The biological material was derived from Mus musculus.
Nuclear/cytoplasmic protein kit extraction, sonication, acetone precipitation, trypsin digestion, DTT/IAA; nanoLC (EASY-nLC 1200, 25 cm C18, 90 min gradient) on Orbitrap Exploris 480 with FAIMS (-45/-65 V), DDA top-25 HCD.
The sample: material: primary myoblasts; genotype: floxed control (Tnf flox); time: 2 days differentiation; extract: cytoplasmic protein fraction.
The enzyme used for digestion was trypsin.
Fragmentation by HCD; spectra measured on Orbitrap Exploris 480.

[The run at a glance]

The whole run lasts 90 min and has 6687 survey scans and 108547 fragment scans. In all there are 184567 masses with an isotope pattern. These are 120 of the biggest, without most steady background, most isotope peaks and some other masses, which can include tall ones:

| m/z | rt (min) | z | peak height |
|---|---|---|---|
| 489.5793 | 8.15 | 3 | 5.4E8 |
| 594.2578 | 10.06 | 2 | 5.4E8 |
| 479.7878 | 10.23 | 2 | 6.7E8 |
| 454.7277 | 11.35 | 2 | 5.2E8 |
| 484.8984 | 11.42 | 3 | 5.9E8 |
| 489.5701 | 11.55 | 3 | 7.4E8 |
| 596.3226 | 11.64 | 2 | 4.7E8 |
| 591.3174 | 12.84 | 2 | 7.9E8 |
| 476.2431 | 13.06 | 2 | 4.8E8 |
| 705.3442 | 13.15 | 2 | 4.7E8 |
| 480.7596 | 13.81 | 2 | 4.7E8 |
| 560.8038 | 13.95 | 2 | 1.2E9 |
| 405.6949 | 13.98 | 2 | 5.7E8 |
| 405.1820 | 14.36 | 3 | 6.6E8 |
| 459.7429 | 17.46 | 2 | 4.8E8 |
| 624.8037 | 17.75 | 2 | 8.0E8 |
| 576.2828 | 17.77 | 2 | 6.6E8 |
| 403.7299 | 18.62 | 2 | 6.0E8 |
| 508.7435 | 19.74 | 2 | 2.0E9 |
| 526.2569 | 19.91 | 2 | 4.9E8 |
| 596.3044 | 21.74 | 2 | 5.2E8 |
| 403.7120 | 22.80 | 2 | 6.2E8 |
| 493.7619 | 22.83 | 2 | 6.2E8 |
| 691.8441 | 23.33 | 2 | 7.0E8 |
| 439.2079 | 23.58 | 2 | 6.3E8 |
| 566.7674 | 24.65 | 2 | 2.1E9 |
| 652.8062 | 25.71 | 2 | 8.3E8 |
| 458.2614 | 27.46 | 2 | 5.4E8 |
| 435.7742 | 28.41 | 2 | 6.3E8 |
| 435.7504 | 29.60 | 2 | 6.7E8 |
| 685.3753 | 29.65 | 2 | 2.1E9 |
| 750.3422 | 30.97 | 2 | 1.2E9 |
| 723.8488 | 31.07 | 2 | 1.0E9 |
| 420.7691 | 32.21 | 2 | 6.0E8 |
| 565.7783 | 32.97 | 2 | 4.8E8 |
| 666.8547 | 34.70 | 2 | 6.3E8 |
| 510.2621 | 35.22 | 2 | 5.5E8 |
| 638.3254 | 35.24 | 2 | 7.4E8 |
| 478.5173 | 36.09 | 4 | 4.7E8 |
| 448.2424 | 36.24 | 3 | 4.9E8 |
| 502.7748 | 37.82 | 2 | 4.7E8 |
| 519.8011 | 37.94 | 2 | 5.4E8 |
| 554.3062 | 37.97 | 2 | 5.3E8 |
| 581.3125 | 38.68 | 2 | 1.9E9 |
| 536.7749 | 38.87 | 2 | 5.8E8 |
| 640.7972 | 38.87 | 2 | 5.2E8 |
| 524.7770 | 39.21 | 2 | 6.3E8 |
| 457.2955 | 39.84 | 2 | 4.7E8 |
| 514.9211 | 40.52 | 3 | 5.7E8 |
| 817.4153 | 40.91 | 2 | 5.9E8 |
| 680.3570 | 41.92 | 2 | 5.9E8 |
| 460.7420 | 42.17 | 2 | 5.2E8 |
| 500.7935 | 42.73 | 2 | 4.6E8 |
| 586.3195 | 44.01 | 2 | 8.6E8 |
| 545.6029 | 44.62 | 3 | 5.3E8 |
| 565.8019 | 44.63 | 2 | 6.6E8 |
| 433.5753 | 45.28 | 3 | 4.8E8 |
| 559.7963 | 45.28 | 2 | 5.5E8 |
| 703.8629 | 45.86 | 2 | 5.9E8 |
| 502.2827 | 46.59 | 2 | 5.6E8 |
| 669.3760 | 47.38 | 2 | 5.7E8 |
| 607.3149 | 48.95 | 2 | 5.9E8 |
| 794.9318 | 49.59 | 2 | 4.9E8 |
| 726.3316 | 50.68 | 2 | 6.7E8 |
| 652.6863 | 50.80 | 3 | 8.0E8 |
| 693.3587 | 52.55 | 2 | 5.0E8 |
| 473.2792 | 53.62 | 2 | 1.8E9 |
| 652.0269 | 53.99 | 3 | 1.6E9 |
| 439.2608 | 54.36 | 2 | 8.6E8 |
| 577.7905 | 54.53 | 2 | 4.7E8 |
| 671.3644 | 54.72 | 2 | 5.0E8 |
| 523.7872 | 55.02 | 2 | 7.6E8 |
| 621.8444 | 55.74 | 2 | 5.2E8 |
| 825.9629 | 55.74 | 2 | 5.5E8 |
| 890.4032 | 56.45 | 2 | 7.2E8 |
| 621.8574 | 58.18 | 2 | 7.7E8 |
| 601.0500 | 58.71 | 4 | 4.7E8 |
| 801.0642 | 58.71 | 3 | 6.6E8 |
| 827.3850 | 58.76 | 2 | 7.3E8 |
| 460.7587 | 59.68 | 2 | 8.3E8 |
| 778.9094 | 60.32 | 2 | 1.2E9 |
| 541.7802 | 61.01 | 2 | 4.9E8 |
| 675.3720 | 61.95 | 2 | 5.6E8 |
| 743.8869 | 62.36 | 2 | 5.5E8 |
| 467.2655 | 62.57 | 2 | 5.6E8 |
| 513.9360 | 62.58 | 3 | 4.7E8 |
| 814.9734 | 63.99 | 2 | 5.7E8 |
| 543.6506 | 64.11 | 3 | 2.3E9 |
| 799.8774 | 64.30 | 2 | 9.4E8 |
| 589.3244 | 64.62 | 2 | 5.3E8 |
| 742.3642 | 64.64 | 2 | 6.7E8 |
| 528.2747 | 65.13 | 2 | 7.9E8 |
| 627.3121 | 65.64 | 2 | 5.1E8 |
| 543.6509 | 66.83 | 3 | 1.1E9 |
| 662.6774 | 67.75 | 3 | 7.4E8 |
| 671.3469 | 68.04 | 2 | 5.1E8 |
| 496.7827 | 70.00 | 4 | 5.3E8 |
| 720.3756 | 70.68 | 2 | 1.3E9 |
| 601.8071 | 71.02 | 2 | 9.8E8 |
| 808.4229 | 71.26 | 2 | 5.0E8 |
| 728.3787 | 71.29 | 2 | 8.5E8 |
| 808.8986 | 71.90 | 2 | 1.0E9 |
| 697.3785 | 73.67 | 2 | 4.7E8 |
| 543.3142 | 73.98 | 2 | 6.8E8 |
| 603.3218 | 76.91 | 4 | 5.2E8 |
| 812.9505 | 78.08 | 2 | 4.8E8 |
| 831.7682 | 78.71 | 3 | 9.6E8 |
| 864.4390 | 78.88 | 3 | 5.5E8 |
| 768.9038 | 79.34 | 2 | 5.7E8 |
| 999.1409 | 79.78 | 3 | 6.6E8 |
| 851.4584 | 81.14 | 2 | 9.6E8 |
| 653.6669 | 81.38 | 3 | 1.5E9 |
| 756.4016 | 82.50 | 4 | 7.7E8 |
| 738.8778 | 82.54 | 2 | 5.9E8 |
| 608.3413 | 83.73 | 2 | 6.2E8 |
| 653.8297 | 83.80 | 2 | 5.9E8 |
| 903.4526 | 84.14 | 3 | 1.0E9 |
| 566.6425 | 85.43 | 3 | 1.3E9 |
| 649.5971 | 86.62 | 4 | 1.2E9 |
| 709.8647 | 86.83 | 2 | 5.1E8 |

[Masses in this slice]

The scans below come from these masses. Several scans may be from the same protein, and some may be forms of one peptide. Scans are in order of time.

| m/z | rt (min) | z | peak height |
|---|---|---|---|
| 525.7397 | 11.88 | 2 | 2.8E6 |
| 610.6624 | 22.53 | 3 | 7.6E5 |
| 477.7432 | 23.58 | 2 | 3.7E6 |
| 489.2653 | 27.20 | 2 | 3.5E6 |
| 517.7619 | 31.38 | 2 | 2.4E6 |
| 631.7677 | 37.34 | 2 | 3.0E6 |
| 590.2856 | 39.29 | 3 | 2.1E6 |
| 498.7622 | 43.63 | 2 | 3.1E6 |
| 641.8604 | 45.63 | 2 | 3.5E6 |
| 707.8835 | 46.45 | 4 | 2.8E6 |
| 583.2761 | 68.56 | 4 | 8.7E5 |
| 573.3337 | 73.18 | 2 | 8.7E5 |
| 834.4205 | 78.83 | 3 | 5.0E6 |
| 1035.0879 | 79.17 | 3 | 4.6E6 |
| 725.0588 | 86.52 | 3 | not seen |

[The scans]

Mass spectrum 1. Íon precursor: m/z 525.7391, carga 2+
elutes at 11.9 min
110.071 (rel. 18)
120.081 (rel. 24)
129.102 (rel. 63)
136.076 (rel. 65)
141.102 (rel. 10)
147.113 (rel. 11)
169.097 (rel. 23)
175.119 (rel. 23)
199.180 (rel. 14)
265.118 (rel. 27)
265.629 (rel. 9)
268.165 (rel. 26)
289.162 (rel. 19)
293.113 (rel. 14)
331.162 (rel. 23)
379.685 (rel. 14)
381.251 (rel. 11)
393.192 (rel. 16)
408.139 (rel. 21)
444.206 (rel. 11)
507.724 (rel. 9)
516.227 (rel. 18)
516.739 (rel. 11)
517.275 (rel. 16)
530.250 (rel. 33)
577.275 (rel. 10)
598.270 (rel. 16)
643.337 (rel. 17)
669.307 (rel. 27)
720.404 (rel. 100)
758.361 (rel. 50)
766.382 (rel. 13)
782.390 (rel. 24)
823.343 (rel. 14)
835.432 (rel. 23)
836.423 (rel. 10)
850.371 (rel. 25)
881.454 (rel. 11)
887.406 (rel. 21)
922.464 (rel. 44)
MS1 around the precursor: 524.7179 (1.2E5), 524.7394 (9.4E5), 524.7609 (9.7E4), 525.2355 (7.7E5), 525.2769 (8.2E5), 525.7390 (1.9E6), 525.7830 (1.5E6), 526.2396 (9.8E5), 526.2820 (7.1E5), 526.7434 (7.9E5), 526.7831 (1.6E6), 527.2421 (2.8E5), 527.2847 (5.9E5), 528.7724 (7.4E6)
Best match: YEDIHSMR - 99%
From: TBC1 domain family member 8B (Tbc1d8b, A3KGB4)
Peak labels: {"175.119": "y1", "393.192": "y3", "530.250": "y4", "265.629": "y4^2", "643.337": "y5", "758.361": "y6", "379.685": "y6^2", "887.406": "y7", "444.206": "y7^2", "293.113": "b2", "408.139": "b3", "265.118": "a2", "110.071": "Imm-H", "136.076": "Imm-Y"}
Further peaks fit a co-eluting peptide: KSDPVVSYR (2+), giving b3 331.162, y6 720.404, y7 835.432, y8 922.464

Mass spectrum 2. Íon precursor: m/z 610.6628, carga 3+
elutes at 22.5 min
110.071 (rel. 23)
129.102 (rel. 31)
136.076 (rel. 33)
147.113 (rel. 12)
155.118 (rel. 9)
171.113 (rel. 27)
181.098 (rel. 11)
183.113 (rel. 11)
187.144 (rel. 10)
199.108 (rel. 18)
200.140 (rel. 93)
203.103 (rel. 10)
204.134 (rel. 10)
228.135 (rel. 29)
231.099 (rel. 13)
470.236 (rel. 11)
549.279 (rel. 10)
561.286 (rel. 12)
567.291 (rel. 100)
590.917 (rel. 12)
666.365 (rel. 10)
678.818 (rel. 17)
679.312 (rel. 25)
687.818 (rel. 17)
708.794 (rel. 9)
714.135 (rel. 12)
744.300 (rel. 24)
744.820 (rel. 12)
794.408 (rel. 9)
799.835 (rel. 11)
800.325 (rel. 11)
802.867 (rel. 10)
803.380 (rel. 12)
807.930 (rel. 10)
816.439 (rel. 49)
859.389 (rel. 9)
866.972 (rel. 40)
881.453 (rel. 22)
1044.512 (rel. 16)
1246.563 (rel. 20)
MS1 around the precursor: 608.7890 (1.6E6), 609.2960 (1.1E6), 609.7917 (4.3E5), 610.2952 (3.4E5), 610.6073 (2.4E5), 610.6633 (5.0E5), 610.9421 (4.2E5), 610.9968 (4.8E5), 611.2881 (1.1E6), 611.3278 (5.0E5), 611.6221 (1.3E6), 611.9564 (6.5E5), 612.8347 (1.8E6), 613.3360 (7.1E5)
Best match: PTSTIIMHSHHLQISK - 70% / none of these - 30%
From: Endoplasmic reticulum aminopeptidase 1 (Erap1, Q9EQH2), if the peptide is right
Peak labels: {"147.113": "y1", "816.439": "y14^2", "866.972": "y15^2", "199.108": "b2", "881.453": "b8", "129.102": "y1-H2O", "807.930": "y14-NH3^2", "181.098": "b2-H2O", "171.113": "a2", "110.071": "Imm-H"}

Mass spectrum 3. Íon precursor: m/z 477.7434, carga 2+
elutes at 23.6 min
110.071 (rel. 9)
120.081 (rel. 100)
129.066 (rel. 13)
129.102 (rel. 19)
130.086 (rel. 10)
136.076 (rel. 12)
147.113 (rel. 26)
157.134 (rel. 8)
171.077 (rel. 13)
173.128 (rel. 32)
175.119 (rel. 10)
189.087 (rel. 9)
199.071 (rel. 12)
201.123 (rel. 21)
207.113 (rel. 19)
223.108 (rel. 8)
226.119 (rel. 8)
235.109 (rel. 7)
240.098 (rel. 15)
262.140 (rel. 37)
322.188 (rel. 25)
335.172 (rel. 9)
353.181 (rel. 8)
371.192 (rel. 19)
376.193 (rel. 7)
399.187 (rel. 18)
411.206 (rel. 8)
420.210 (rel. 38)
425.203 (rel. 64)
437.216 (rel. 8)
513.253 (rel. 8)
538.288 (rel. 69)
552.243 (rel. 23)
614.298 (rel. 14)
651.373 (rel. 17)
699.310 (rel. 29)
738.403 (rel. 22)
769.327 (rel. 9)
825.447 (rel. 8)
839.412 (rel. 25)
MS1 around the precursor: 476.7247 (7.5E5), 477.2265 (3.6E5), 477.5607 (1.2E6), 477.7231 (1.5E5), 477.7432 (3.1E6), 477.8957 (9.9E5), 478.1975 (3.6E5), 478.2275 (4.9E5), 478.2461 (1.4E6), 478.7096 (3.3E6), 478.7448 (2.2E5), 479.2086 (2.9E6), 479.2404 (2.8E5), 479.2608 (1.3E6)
Best match: ESSLLYDK - 99%
From: Endoplasmic reticulum aminopeptidase 1 (Erap1, Q9EQH2)
Peak labels: {"147.113": "y1", "262.140": "y2", "425.203": "y3", "538.288": "y4", "651.373": "y5", "738.403": "y6", "129.102": "y1-H2O", "130.086": "y1-NH3", "199.071": "b2-H2O", "399.187": "b4-H2O", "189.087": "a2", "136.076": "Imm-Y"}

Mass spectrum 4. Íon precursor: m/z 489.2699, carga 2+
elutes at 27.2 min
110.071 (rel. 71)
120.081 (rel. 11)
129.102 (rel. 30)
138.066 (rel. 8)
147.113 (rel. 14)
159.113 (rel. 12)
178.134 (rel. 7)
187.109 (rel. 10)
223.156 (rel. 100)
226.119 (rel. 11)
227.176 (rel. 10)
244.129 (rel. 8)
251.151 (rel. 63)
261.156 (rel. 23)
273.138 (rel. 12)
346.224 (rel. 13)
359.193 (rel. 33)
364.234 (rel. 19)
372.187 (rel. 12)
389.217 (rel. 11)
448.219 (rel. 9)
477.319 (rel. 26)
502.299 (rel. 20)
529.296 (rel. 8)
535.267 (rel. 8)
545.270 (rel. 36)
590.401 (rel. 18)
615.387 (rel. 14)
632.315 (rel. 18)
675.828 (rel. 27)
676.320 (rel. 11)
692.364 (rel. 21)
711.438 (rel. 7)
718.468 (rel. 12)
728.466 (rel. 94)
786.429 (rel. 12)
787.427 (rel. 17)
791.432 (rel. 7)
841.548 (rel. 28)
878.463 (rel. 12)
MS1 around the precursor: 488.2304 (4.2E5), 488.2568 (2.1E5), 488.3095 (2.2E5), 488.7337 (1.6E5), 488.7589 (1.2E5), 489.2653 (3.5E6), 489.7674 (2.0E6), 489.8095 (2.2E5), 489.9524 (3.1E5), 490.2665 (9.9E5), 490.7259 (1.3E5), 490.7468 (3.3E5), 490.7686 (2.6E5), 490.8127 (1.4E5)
Best match: VSVYAVPDK - 90%
From: Endoplasmic reticulum aminopeptidase 1 (Erap1, Q9EQH2)
Peak labels: {"147.113": "y1", "359.193": "y3", "529.296": "y5", "692.364": "y6", "791.432": "y7", "878.463": "y8", "187.109": "b2", "129.102": "y1-H2O", "244.129": "y2-H2O", "159.113": "a2"}

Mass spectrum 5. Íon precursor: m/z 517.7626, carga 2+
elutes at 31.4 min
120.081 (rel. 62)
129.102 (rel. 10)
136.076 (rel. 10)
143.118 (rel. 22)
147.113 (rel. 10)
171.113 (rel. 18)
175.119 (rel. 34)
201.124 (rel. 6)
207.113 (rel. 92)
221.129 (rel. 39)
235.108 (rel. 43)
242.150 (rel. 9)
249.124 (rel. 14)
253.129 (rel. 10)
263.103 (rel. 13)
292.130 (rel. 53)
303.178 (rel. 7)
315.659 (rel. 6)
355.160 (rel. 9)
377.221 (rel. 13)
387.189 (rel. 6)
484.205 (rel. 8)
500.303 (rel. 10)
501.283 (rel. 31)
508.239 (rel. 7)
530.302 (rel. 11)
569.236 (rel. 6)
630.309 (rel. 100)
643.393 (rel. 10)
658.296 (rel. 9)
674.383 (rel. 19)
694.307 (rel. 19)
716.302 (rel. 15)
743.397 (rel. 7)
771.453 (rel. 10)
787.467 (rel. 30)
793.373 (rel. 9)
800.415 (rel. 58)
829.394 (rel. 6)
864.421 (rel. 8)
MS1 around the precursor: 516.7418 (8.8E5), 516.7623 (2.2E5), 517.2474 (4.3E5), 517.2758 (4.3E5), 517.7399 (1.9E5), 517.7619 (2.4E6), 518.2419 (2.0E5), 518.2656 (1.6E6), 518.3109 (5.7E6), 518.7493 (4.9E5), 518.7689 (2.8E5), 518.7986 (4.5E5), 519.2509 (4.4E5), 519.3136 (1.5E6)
Best match: SFGLPEQEK - 99%
From: TBC1 domain family member 8B (Tbc1d8b, A3KGB4)
Peak labels: {"147.113": "y1", "630.309": "y5", "315.659": "y5^2", "743.397": "y6", "800.415": "y7", "235.108": "b2", "292.130": "b3", "129.102": "y1-H2O", "387.189": "y3-NH3", "207.113": "a2", "143.118": "int GL-CO", "171.113": "int GL", "355.160": "int PEQ", "484.205": "int PEQE", "120.081": "Imm-F"}

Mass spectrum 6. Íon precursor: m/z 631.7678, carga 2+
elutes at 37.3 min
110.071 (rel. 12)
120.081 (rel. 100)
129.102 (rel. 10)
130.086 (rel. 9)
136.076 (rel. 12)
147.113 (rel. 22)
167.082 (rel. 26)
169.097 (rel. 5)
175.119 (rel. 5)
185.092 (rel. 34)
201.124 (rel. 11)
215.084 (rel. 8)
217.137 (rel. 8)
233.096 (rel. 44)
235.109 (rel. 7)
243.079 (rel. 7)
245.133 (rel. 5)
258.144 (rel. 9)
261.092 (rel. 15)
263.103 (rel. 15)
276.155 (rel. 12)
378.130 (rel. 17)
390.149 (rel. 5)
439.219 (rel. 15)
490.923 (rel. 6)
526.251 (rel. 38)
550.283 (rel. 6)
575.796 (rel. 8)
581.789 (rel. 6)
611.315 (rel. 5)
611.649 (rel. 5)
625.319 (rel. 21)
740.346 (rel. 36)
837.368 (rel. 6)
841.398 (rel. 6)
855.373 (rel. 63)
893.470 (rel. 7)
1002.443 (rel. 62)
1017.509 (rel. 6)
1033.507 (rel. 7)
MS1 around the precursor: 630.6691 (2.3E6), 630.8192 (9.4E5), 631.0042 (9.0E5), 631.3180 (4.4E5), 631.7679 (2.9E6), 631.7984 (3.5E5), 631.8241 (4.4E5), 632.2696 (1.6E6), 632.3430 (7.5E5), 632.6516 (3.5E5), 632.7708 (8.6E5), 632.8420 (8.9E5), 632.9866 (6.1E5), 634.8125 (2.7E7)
Best match: EMFDDVSYEK - 99%
From: Endoplasmic reticulum aminopeptidase 1 (Erap1, Q9EQH2)
Peak labels: {"147.113": "y1", "276.155": "y2", "439.219": "y3", "526.251": "y4", "625.319": "y5", "740.346": "y6", "855.373": "y7", "1002.443": "y8", "261.092": "b2", "129.102": "y1-H2O", "130.086": "y1-NH3", "258.144": "y2-H2O", "837.368": "y7-H2O", "243.079": "b2-H2O", "390.149": "b3-H2O", "233.096": "a2", "235.109": "int FD-CO", "263.103": "int FD", "378.130": "int FDD", "120.081": "Imm-F", "136.076": "Imm-Y"}

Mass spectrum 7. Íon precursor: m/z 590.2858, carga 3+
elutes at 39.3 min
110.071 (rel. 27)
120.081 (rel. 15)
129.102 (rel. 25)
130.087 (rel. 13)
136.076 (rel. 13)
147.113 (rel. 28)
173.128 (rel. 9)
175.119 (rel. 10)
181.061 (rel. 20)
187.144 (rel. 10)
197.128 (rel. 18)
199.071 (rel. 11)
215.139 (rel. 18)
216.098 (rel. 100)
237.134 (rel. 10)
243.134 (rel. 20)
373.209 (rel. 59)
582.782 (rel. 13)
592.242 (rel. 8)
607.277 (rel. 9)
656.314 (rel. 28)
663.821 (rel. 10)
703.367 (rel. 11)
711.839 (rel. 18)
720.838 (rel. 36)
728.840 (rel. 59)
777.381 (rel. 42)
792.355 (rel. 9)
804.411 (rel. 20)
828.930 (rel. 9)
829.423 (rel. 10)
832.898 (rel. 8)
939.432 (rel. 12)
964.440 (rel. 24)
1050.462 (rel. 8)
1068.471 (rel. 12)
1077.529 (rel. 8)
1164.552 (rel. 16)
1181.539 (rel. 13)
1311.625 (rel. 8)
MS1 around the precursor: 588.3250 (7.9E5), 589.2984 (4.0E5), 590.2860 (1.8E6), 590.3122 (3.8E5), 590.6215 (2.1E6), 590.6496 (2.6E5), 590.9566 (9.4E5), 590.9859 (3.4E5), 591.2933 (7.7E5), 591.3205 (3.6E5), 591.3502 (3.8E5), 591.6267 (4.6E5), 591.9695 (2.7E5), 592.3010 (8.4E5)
Best match: SQIEFSLC[Carbamidomethyl]TSKDPEK - 99%
From: Endoplasmic reticulum aminopeptidase 1 (Erap1, Q9EQH2)
Peak labels: {"147.113": "y1", "373.209": "y3", "703.367": "y6", "804.411": "y7", "964.440": "y8", "1077.529": "y9", "1164.552": "y10", "582.782": "y10^2", "1311.625": "y11", "656.314": "y11^2", "720.838": "y12^2", "777.381": "y13^2", "216.098": "b2", "129.102": "y1-H2O", "130.087": "y1-NH3", "711.839": "y12-H2O^2", "832.898": "y14-NH3^2", "199.071": "b2-NH3", "215.139": "int IE-CO", "243.134": "int IE", "120.081": "Imm-F"}

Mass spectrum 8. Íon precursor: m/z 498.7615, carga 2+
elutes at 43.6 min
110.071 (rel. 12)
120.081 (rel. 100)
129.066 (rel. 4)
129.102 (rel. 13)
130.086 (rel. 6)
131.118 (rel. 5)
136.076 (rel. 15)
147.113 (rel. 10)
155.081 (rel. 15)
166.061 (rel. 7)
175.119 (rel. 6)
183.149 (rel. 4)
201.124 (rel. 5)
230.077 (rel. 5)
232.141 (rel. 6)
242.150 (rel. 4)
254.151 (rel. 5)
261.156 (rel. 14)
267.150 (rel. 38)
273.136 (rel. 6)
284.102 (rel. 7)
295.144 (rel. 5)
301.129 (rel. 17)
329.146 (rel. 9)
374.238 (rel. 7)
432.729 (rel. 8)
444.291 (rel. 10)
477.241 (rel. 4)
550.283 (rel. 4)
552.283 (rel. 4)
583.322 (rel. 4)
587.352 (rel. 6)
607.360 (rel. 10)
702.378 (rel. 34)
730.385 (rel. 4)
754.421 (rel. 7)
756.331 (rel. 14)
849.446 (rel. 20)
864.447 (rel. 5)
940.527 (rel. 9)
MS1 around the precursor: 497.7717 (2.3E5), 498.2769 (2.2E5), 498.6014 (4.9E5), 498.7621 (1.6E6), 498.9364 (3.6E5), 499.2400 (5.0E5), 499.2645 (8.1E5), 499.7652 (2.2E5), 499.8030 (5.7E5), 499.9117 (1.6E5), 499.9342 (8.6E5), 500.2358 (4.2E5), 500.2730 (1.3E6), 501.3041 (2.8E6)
Best match: FFDNVINK - 99%
From: TBC1 domain family member 8B (Tbc1d8b, A3KGB4)
Peak labels: {"147.113": "y1", "261.156": "y2", "374.238": "y3", "587.352": "y5", "702.378": "y6", "849.446": "y7", "295.144": "b2", "129.102": "y1-H2O", "130.086": "y1-NH3", "267.150": "a2", "230.077": "int DN", "329.146": "int DNV", "120.081": "Imm-F"}

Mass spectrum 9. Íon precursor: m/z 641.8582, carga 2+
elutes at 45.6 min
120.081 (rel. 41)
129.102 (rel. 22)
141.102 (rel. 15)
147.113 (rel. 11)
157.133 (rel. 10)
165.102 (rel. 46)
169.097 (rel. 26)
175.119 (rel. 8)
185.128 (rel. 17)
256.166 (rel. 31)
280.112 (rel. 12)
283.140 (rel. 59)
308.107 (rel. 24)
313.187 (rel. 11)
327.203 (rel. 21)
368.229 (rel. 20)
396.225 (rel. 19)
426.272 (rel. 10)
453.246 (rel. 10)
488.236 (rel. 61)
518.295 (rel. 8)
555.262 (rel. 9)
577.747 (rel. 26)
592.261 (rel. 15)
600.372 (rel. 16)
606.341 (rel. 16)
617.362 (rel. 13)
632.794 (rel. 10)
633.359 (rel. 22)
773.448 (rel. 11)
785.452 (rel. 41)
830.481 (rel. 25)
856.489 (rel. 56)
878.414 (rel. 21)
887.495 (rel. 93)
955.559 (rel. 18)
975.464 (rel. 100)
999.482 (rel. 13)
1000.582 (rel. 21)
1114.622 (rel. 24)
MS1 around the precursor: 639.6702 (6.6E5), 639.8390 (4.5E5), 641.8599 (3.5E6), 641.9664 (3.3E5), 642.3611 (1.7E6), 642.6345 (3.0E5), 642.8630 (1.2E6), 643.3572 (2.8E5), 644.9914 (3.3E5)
Best match: GQPLSRPFPQR - 30% / LAEPSGRRGSPR - 5% / none of these - 65%
From: Asialoglycoprotein receptor 2 (Asgr2, P24721), if the peptide is right
Peak labels for the first candidate: {"175.119": "y1", "887.495": "y7", "1000.582": "y8", "283.140": "b3", "396.225": "b4", "368.229": "a4", "120.081": "Imm-F"}

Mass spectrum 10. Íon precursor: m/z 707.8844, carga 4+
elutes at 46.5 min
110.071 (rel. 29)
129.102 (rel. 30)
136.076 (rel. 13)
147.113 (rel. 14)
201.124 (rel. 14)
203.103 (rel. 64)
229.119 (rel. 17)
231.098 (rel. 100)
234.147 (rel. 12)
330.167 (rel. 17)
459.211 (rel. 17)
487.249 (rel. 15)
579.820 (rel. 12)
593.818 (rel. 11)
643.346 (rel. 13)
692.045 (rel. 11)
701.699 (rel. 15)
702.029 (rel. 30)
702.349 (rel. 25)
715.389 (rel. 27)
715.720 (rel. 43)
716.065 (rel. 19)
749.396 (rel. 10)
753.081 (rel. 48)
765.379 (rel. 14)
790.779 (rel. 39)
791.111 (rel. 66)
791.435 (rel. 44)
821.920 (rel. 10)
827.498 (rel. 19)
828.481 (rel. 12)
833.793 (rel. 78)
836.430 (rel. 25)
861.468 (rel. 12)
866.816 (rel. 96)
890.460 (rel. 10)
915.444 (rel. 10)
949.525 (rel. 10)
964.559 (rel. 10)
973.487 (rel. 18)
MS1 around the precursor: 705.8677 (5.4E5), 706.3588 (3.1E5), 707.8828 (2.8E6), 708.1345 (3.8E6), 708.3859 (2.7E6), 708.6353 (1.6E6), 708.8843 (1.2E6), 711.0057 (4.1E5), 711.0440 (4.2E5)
Best match: TEVEIIASRPTSTIIMHSHHLQISK - 90%
From: Endoplasmic reticulum aminopeptidase 1 (Erap1, Q9EQH2)
Peak labels: {"147.113": "y1", "234.147": "y2", "949.525": "y8", "715.389": "y19^3", "753.081": "y20^3", "790.779": "y21^3", "833.793": "y22^3", "866.816": "y23^3", "231.098": "b2", "330.167": "b3", "459.211": "b4", "702.029": "b19^3", "129.102": "y1-H2O", "203.103": "a2", "201.124": "int IS", "229.119": "int EV", "110.071": "Imm-H", "715.720": "y19^3 M+1", "791.111": "y21^3 M+1"}

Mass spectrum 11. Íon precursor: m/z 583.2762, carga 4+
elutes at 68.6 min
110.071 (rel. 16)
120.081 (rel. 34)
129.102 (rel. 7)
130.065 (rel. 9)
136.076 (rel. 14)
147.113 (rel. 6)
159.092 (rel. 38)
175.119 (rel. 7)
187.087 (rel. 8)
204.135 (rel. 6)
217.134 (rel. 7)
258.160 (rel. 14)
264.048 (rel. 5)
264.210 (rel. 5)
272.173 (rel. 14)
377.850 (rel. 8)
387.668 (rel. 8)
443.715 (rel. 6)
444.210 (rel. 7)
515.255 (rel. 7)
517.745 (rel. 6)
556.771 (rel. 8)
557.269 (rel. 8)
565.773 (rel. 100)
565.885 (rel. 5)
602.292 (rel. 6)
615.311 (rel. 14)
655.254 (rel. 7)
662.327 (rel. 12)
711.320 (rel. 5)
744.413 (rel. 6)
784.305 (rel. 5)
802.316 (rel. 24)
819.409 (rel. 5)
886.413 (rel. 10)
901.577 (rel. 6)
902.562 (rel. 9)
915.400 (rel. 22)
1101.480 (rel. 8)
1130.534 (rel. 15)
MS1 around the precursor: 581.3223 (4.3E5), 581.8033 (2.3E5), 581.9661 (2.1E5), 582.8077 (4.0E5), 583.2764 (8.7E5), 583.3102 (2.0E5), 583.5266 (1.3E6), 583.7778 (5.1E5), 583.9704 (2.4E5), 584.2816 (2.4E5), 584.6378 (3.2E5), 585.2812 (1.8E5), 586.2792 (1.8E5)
Best match: EVHEC[Carbamidomethyl]FLWVPFSHFSSHGK - 99%
From: TBC1 domain family member 8B (Tbc1d8b, A3KGB4)
Peak labels: {"147.113": "y1", "204.135": "y2", "515.255": "y5", "662.327": "y6", "886.413": "y8", "443.715": "y8^2", "1130.534": "y10", "565.773": "y10^2", "615.311": "y11^2", "655.254": "b5", "802.316": "b6", "915.400": "b7", "1101.480": "b8", "129.102": "y1-H2O", "556.771": "y10-H2O^2", "557.269": "y10-NH3^2", "784.305": "b6-H2O", "110.071": "Imm-H", "120.081": "Imm-F", "159.092": "Imm-W"}

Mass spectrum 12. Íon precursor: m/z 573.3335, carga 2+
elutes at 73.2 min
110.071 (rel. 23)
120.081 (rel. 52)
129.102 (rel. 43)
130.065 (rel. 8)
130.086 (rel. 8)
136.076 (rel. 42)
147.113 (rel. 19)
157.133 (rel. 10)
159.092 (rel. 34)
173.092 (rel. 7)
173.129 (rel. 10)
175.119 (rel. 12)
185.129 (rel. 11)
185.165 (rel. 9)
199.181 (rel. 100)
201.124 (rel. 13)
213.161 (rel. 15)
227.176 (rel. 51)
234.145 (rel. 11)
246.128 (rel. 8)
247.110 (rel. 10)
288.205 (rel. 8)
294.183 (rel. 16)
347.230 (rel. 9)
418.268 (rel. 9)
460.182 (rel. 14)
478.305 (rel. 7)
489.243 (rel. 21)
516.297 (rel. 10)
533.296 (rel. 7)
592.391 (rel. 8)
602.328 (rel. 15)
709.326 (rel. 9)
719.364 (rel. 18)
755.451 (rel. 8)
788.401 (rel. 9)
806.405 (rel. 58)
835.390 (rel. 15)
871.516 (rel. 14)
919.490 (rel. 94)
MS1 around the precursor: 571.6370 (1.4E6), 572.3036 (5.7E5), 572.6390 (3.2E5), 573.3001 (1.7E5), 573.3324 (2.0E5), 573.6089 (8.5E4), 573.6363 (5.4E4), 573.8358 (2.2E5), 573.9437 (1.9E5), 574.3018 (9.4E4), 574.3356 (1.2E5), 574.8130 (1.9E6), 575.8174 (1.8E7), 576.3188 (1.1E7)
Best match: LIISWDAISK - 99%
From: TBC1 domain family member 8B (Tbc1d8b, A3KGB4)
Peak labels: {"147.113": "y1", "234.145": "y2", "347.230": "y3", "418.268": "y4", "533.296": "y5", "719.364": "y6", "806.405": "y7", "919.490": "y8", "227.176": "b2", "129.102": "y1-H2O", "130.086": "y1-NH3", "788.401": "y7-H2O", "199.181": "a2", "157.133": "int AI-CO", "173.129": "int IS-CO", "185.129": "int AI", "201.124": "int IS", "460.182": "int SWDA", "159.092": "Imm-W"}

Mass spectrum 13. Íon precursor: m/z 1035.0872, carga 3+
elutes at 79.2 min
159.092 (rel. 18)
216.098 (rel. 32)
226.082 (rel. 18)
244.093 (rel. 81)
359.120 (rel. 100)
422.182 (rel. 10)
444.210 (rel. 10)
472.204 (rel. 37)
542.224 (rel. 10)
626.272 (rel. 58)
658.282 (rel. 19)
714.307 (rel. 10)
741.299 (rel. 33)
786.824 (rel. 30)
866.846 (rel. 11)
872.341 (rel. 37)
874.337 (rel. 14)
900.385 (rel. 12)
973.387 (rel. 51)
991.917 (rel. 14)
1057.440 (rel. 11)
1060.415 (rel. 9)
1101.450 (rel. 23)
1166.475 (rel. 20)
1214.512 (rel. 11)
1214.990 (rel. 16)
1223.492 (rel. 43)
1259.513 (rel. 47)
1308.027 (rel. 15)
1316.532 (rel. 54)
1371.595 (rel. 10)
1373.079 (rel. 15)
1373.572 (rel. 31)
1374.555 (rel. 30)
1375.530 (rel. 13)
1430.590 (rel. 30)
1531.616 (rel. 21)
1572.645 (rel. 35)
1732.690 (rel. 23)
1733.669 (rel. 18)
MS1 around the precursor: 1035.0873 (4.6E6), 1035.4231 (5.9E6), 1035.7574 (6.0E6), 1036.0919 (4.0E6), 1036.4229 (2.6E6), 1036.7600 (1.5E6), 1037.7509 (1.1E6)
Best match: NEDLWNSMMHIC[Carbamidomethyl]PTDGTQTMDGFC[Carbamidomethyl]SR - 99%
From: Endoplasmic reticulum aminopeptidase 1 (Erap1, Q9EQH2)
Peak labels: {"422.182": "y3", "626.272": "y5", "741.299": "y6", "872.341": "y7", "973.387": "y8", "1101.450": "y9", "1259.513": "y11", "1374.555": "y12", "1572.645": "y14", "786.824": "y14^2", "1732.690": "y15", "866.846": "y15^2", "991.917": "y17^2", "1057.440": "y18^2", "1166.475": "y20^2", "1223.492": "y21^2", "1316.532": "y22^2", "1373.079": "y23^2", "1430.590": "y24^2", "244.093": "b2", "359.120": "b3", "472.204": "b4", "658.282": "b5", "1371.595": "b11", "1531.616": "b12", "542.224": "y9-H2O^2", "1214.990": "y21-NH3^2", "1308.027": "y22-NH3^2", "226.082": "b2-H2O", "216.098": "a2", "444.210": "a4", "159.092": "Imm-W", "1373.572": "y23^2 M+1"}

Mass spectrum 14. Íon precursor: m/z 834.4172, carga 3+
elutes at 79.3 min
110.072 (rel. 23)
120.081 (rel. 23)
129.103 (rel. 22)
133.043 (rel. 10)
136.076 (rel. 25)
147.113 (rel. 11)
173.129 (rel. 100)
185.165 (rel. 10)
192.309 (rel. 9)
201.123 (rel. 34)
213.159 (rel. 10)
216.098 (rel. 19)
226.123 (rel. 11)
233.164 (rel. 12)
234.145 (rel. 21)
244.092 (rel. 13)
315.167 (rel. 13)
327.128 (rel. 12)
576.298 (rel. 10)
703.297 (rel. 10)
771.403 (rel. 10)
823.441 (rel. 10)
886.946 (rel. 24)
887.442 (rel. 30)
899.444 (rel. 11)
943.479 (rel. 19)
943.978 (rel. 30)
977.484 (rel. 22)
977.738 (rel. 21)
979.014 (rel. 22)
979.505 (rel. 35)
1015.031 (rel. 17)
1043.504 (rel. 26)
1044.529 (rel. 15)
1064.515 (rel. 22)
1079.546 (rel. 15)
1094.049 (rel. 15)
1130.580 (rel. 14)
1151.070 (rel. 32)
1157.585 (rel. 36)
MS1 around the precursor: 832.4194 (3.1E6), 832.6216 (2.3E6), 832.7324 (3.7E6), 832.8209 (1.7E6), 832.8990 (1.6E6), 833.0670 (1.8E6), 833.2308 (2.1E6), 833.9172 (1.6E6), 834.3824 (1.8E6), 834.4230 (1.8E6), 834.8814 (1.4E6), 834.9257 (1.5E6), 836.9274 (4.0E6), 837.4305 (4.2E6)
Best match: TVNTEALMTVFHPQNLENLDSK - 90%
From: TBC1 domain family member 8B (Tbc1d8b, A3KGB4)
Peak labels: {"147.113": "y1", "234.145": "y2", "576.298": "y5", "1157.585": "y10", "886.946": "y15^2", "943.479": "y16^2", "979.014": "y17^2", "1043.504": "y18^2", "1094.049": "y19^2", "1151.070": "y20^2", "201.123": "b2", "315.167": "b3", "129.103": "y1-H2O", "173.129": "a2", "216.098": "int NT", "244.092": "int EN", "110.072": "Imm-H", "120.081": "Imm-F", "887.442": "y15^2 M+1", "943.978": "y16^2 M+1"}

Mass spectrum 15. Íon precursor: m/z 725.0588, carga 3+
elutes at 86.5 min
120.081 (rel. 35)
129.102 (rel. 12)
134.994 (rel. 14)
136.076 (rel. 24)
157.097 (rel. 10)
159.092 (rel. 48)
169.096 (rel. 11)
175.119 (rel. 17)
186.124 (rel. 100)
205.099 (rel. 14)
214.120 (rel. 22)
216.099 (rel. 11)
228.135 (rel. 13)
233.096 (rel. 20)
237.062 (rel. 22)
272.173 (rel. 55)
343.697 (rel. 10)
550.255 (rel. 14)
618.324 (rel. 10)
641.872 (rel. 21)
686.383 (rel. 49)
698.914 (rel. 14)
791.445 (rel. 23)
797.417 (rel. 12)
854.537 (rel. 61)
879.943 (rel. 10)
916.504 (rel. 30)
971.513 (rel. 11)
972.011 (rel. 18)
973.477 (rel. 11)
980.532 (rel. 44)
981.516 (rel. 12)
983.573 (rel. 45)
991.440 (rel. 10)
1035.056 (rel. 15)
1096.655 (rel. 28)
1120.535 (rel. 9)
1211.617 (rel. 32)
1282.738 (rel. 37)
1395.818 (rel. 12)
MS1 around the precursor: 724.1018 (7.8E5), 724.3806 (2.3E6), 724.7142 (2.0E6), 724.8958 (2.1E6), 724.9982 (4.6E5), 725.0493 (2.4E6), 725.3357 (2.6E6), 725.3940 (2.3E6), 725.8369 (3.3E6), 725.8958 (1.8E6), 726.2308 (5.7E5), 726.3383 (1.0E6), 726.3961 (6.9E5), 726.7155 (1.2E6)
Best match: NVQSYWIWLEPMKPIIR - 99%
From: FERM, ARHGEF and pleckstrin domain-containing protein 2 (Farp2, Q91VS8)
Peak labels: {"175.119": "y1", "854.537": "y7", "983.573": "y8", "1096.655": "y9", "1282.738": "y10", "641.872": "y10^2", "1395.818": "y11", "791.445": "y12^2", "916.504": "y14^2", "980.532": "y15^2", "214.120": "b2", "972.011": "y15-NH3^2", "186.124": "a2", "216.099": "int QS", "228.135": "int VQ", "136.076": "Imm-Y", "159.092": "Imm-W"}

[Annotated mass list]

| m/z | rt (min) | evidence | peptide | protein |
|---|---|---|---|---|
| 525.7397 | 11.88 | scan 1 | YEDIHSMR | Tbc1d8b |
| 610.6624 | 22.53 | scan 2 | PTSTIIMHSHHLQISK (uncertain) | Erap1, if the peptide is right |
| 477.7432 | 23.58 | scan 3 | ESSLLYDK | Erap1 |
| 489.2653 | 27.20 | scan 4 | VSVYAVPDK | Erap1 |
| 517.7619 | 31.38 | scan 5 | SFGLPEQEK | Tbc1d8b |
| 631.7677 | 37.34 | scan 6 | EMFDDVSYEK | Erap1 |
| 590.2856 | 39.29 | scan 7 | SQIEFSLC[Carbamidomethyl]TSKDPEK | Erap1 |
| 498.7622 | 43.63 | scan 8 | FFDNVINK | Tbc1d8b |
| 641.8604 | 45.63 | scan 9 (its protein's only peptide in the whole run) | GQPLSRPFPQR (only a guess) | Asgr2, if the peptide is right (rests on one peptide) |
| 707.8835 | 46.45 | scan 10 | TEVEIIASRPTSTIIMHSHHLQISK | Erap1 |
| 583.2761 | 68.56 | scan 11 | EVHEC[Carbamidomethyl]FLWVPFSHFSSHGK | Tbc1d8b |
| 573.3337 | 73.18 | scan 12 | LIISWDAISK | Tbc1d8b |
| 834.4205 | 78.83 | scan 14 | TVNTEALMTVFHPQNLENLDSK | Tbc1d8b |
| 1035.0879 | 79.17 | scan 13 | NEDLWNSMMHIC[Carbamidomethyl]PTDGTQTMDGFC[Carbamidomethyl]SR | Erap1 |
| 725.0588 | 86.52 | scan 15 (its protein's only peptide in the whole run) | NVQSYWIWLEPMKPIIR | Farp2 (rests on one peptide) |

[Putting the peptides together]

- Scans 1, 5, 8, 11, 12 and 14: 6 peptides of TBC1 domain family member 8B (Tbc1d8b, A3KGB4). These scans cover residues 150-158, 198-207, 301-319, 428-449, 708-715 and 757-764 of its 1114 residues.
- Scans 3, 4, 6, 7, 10 and 13: 6 peptides of Endoplasmic reticulum aminopeptidase 1 (Erap1, Q9EQH2). These scans cover residues 69-93, 256-264, 318-325, 420-429, 464-489 and 788-802 of its 930 residues. Scan 2 may belong here too.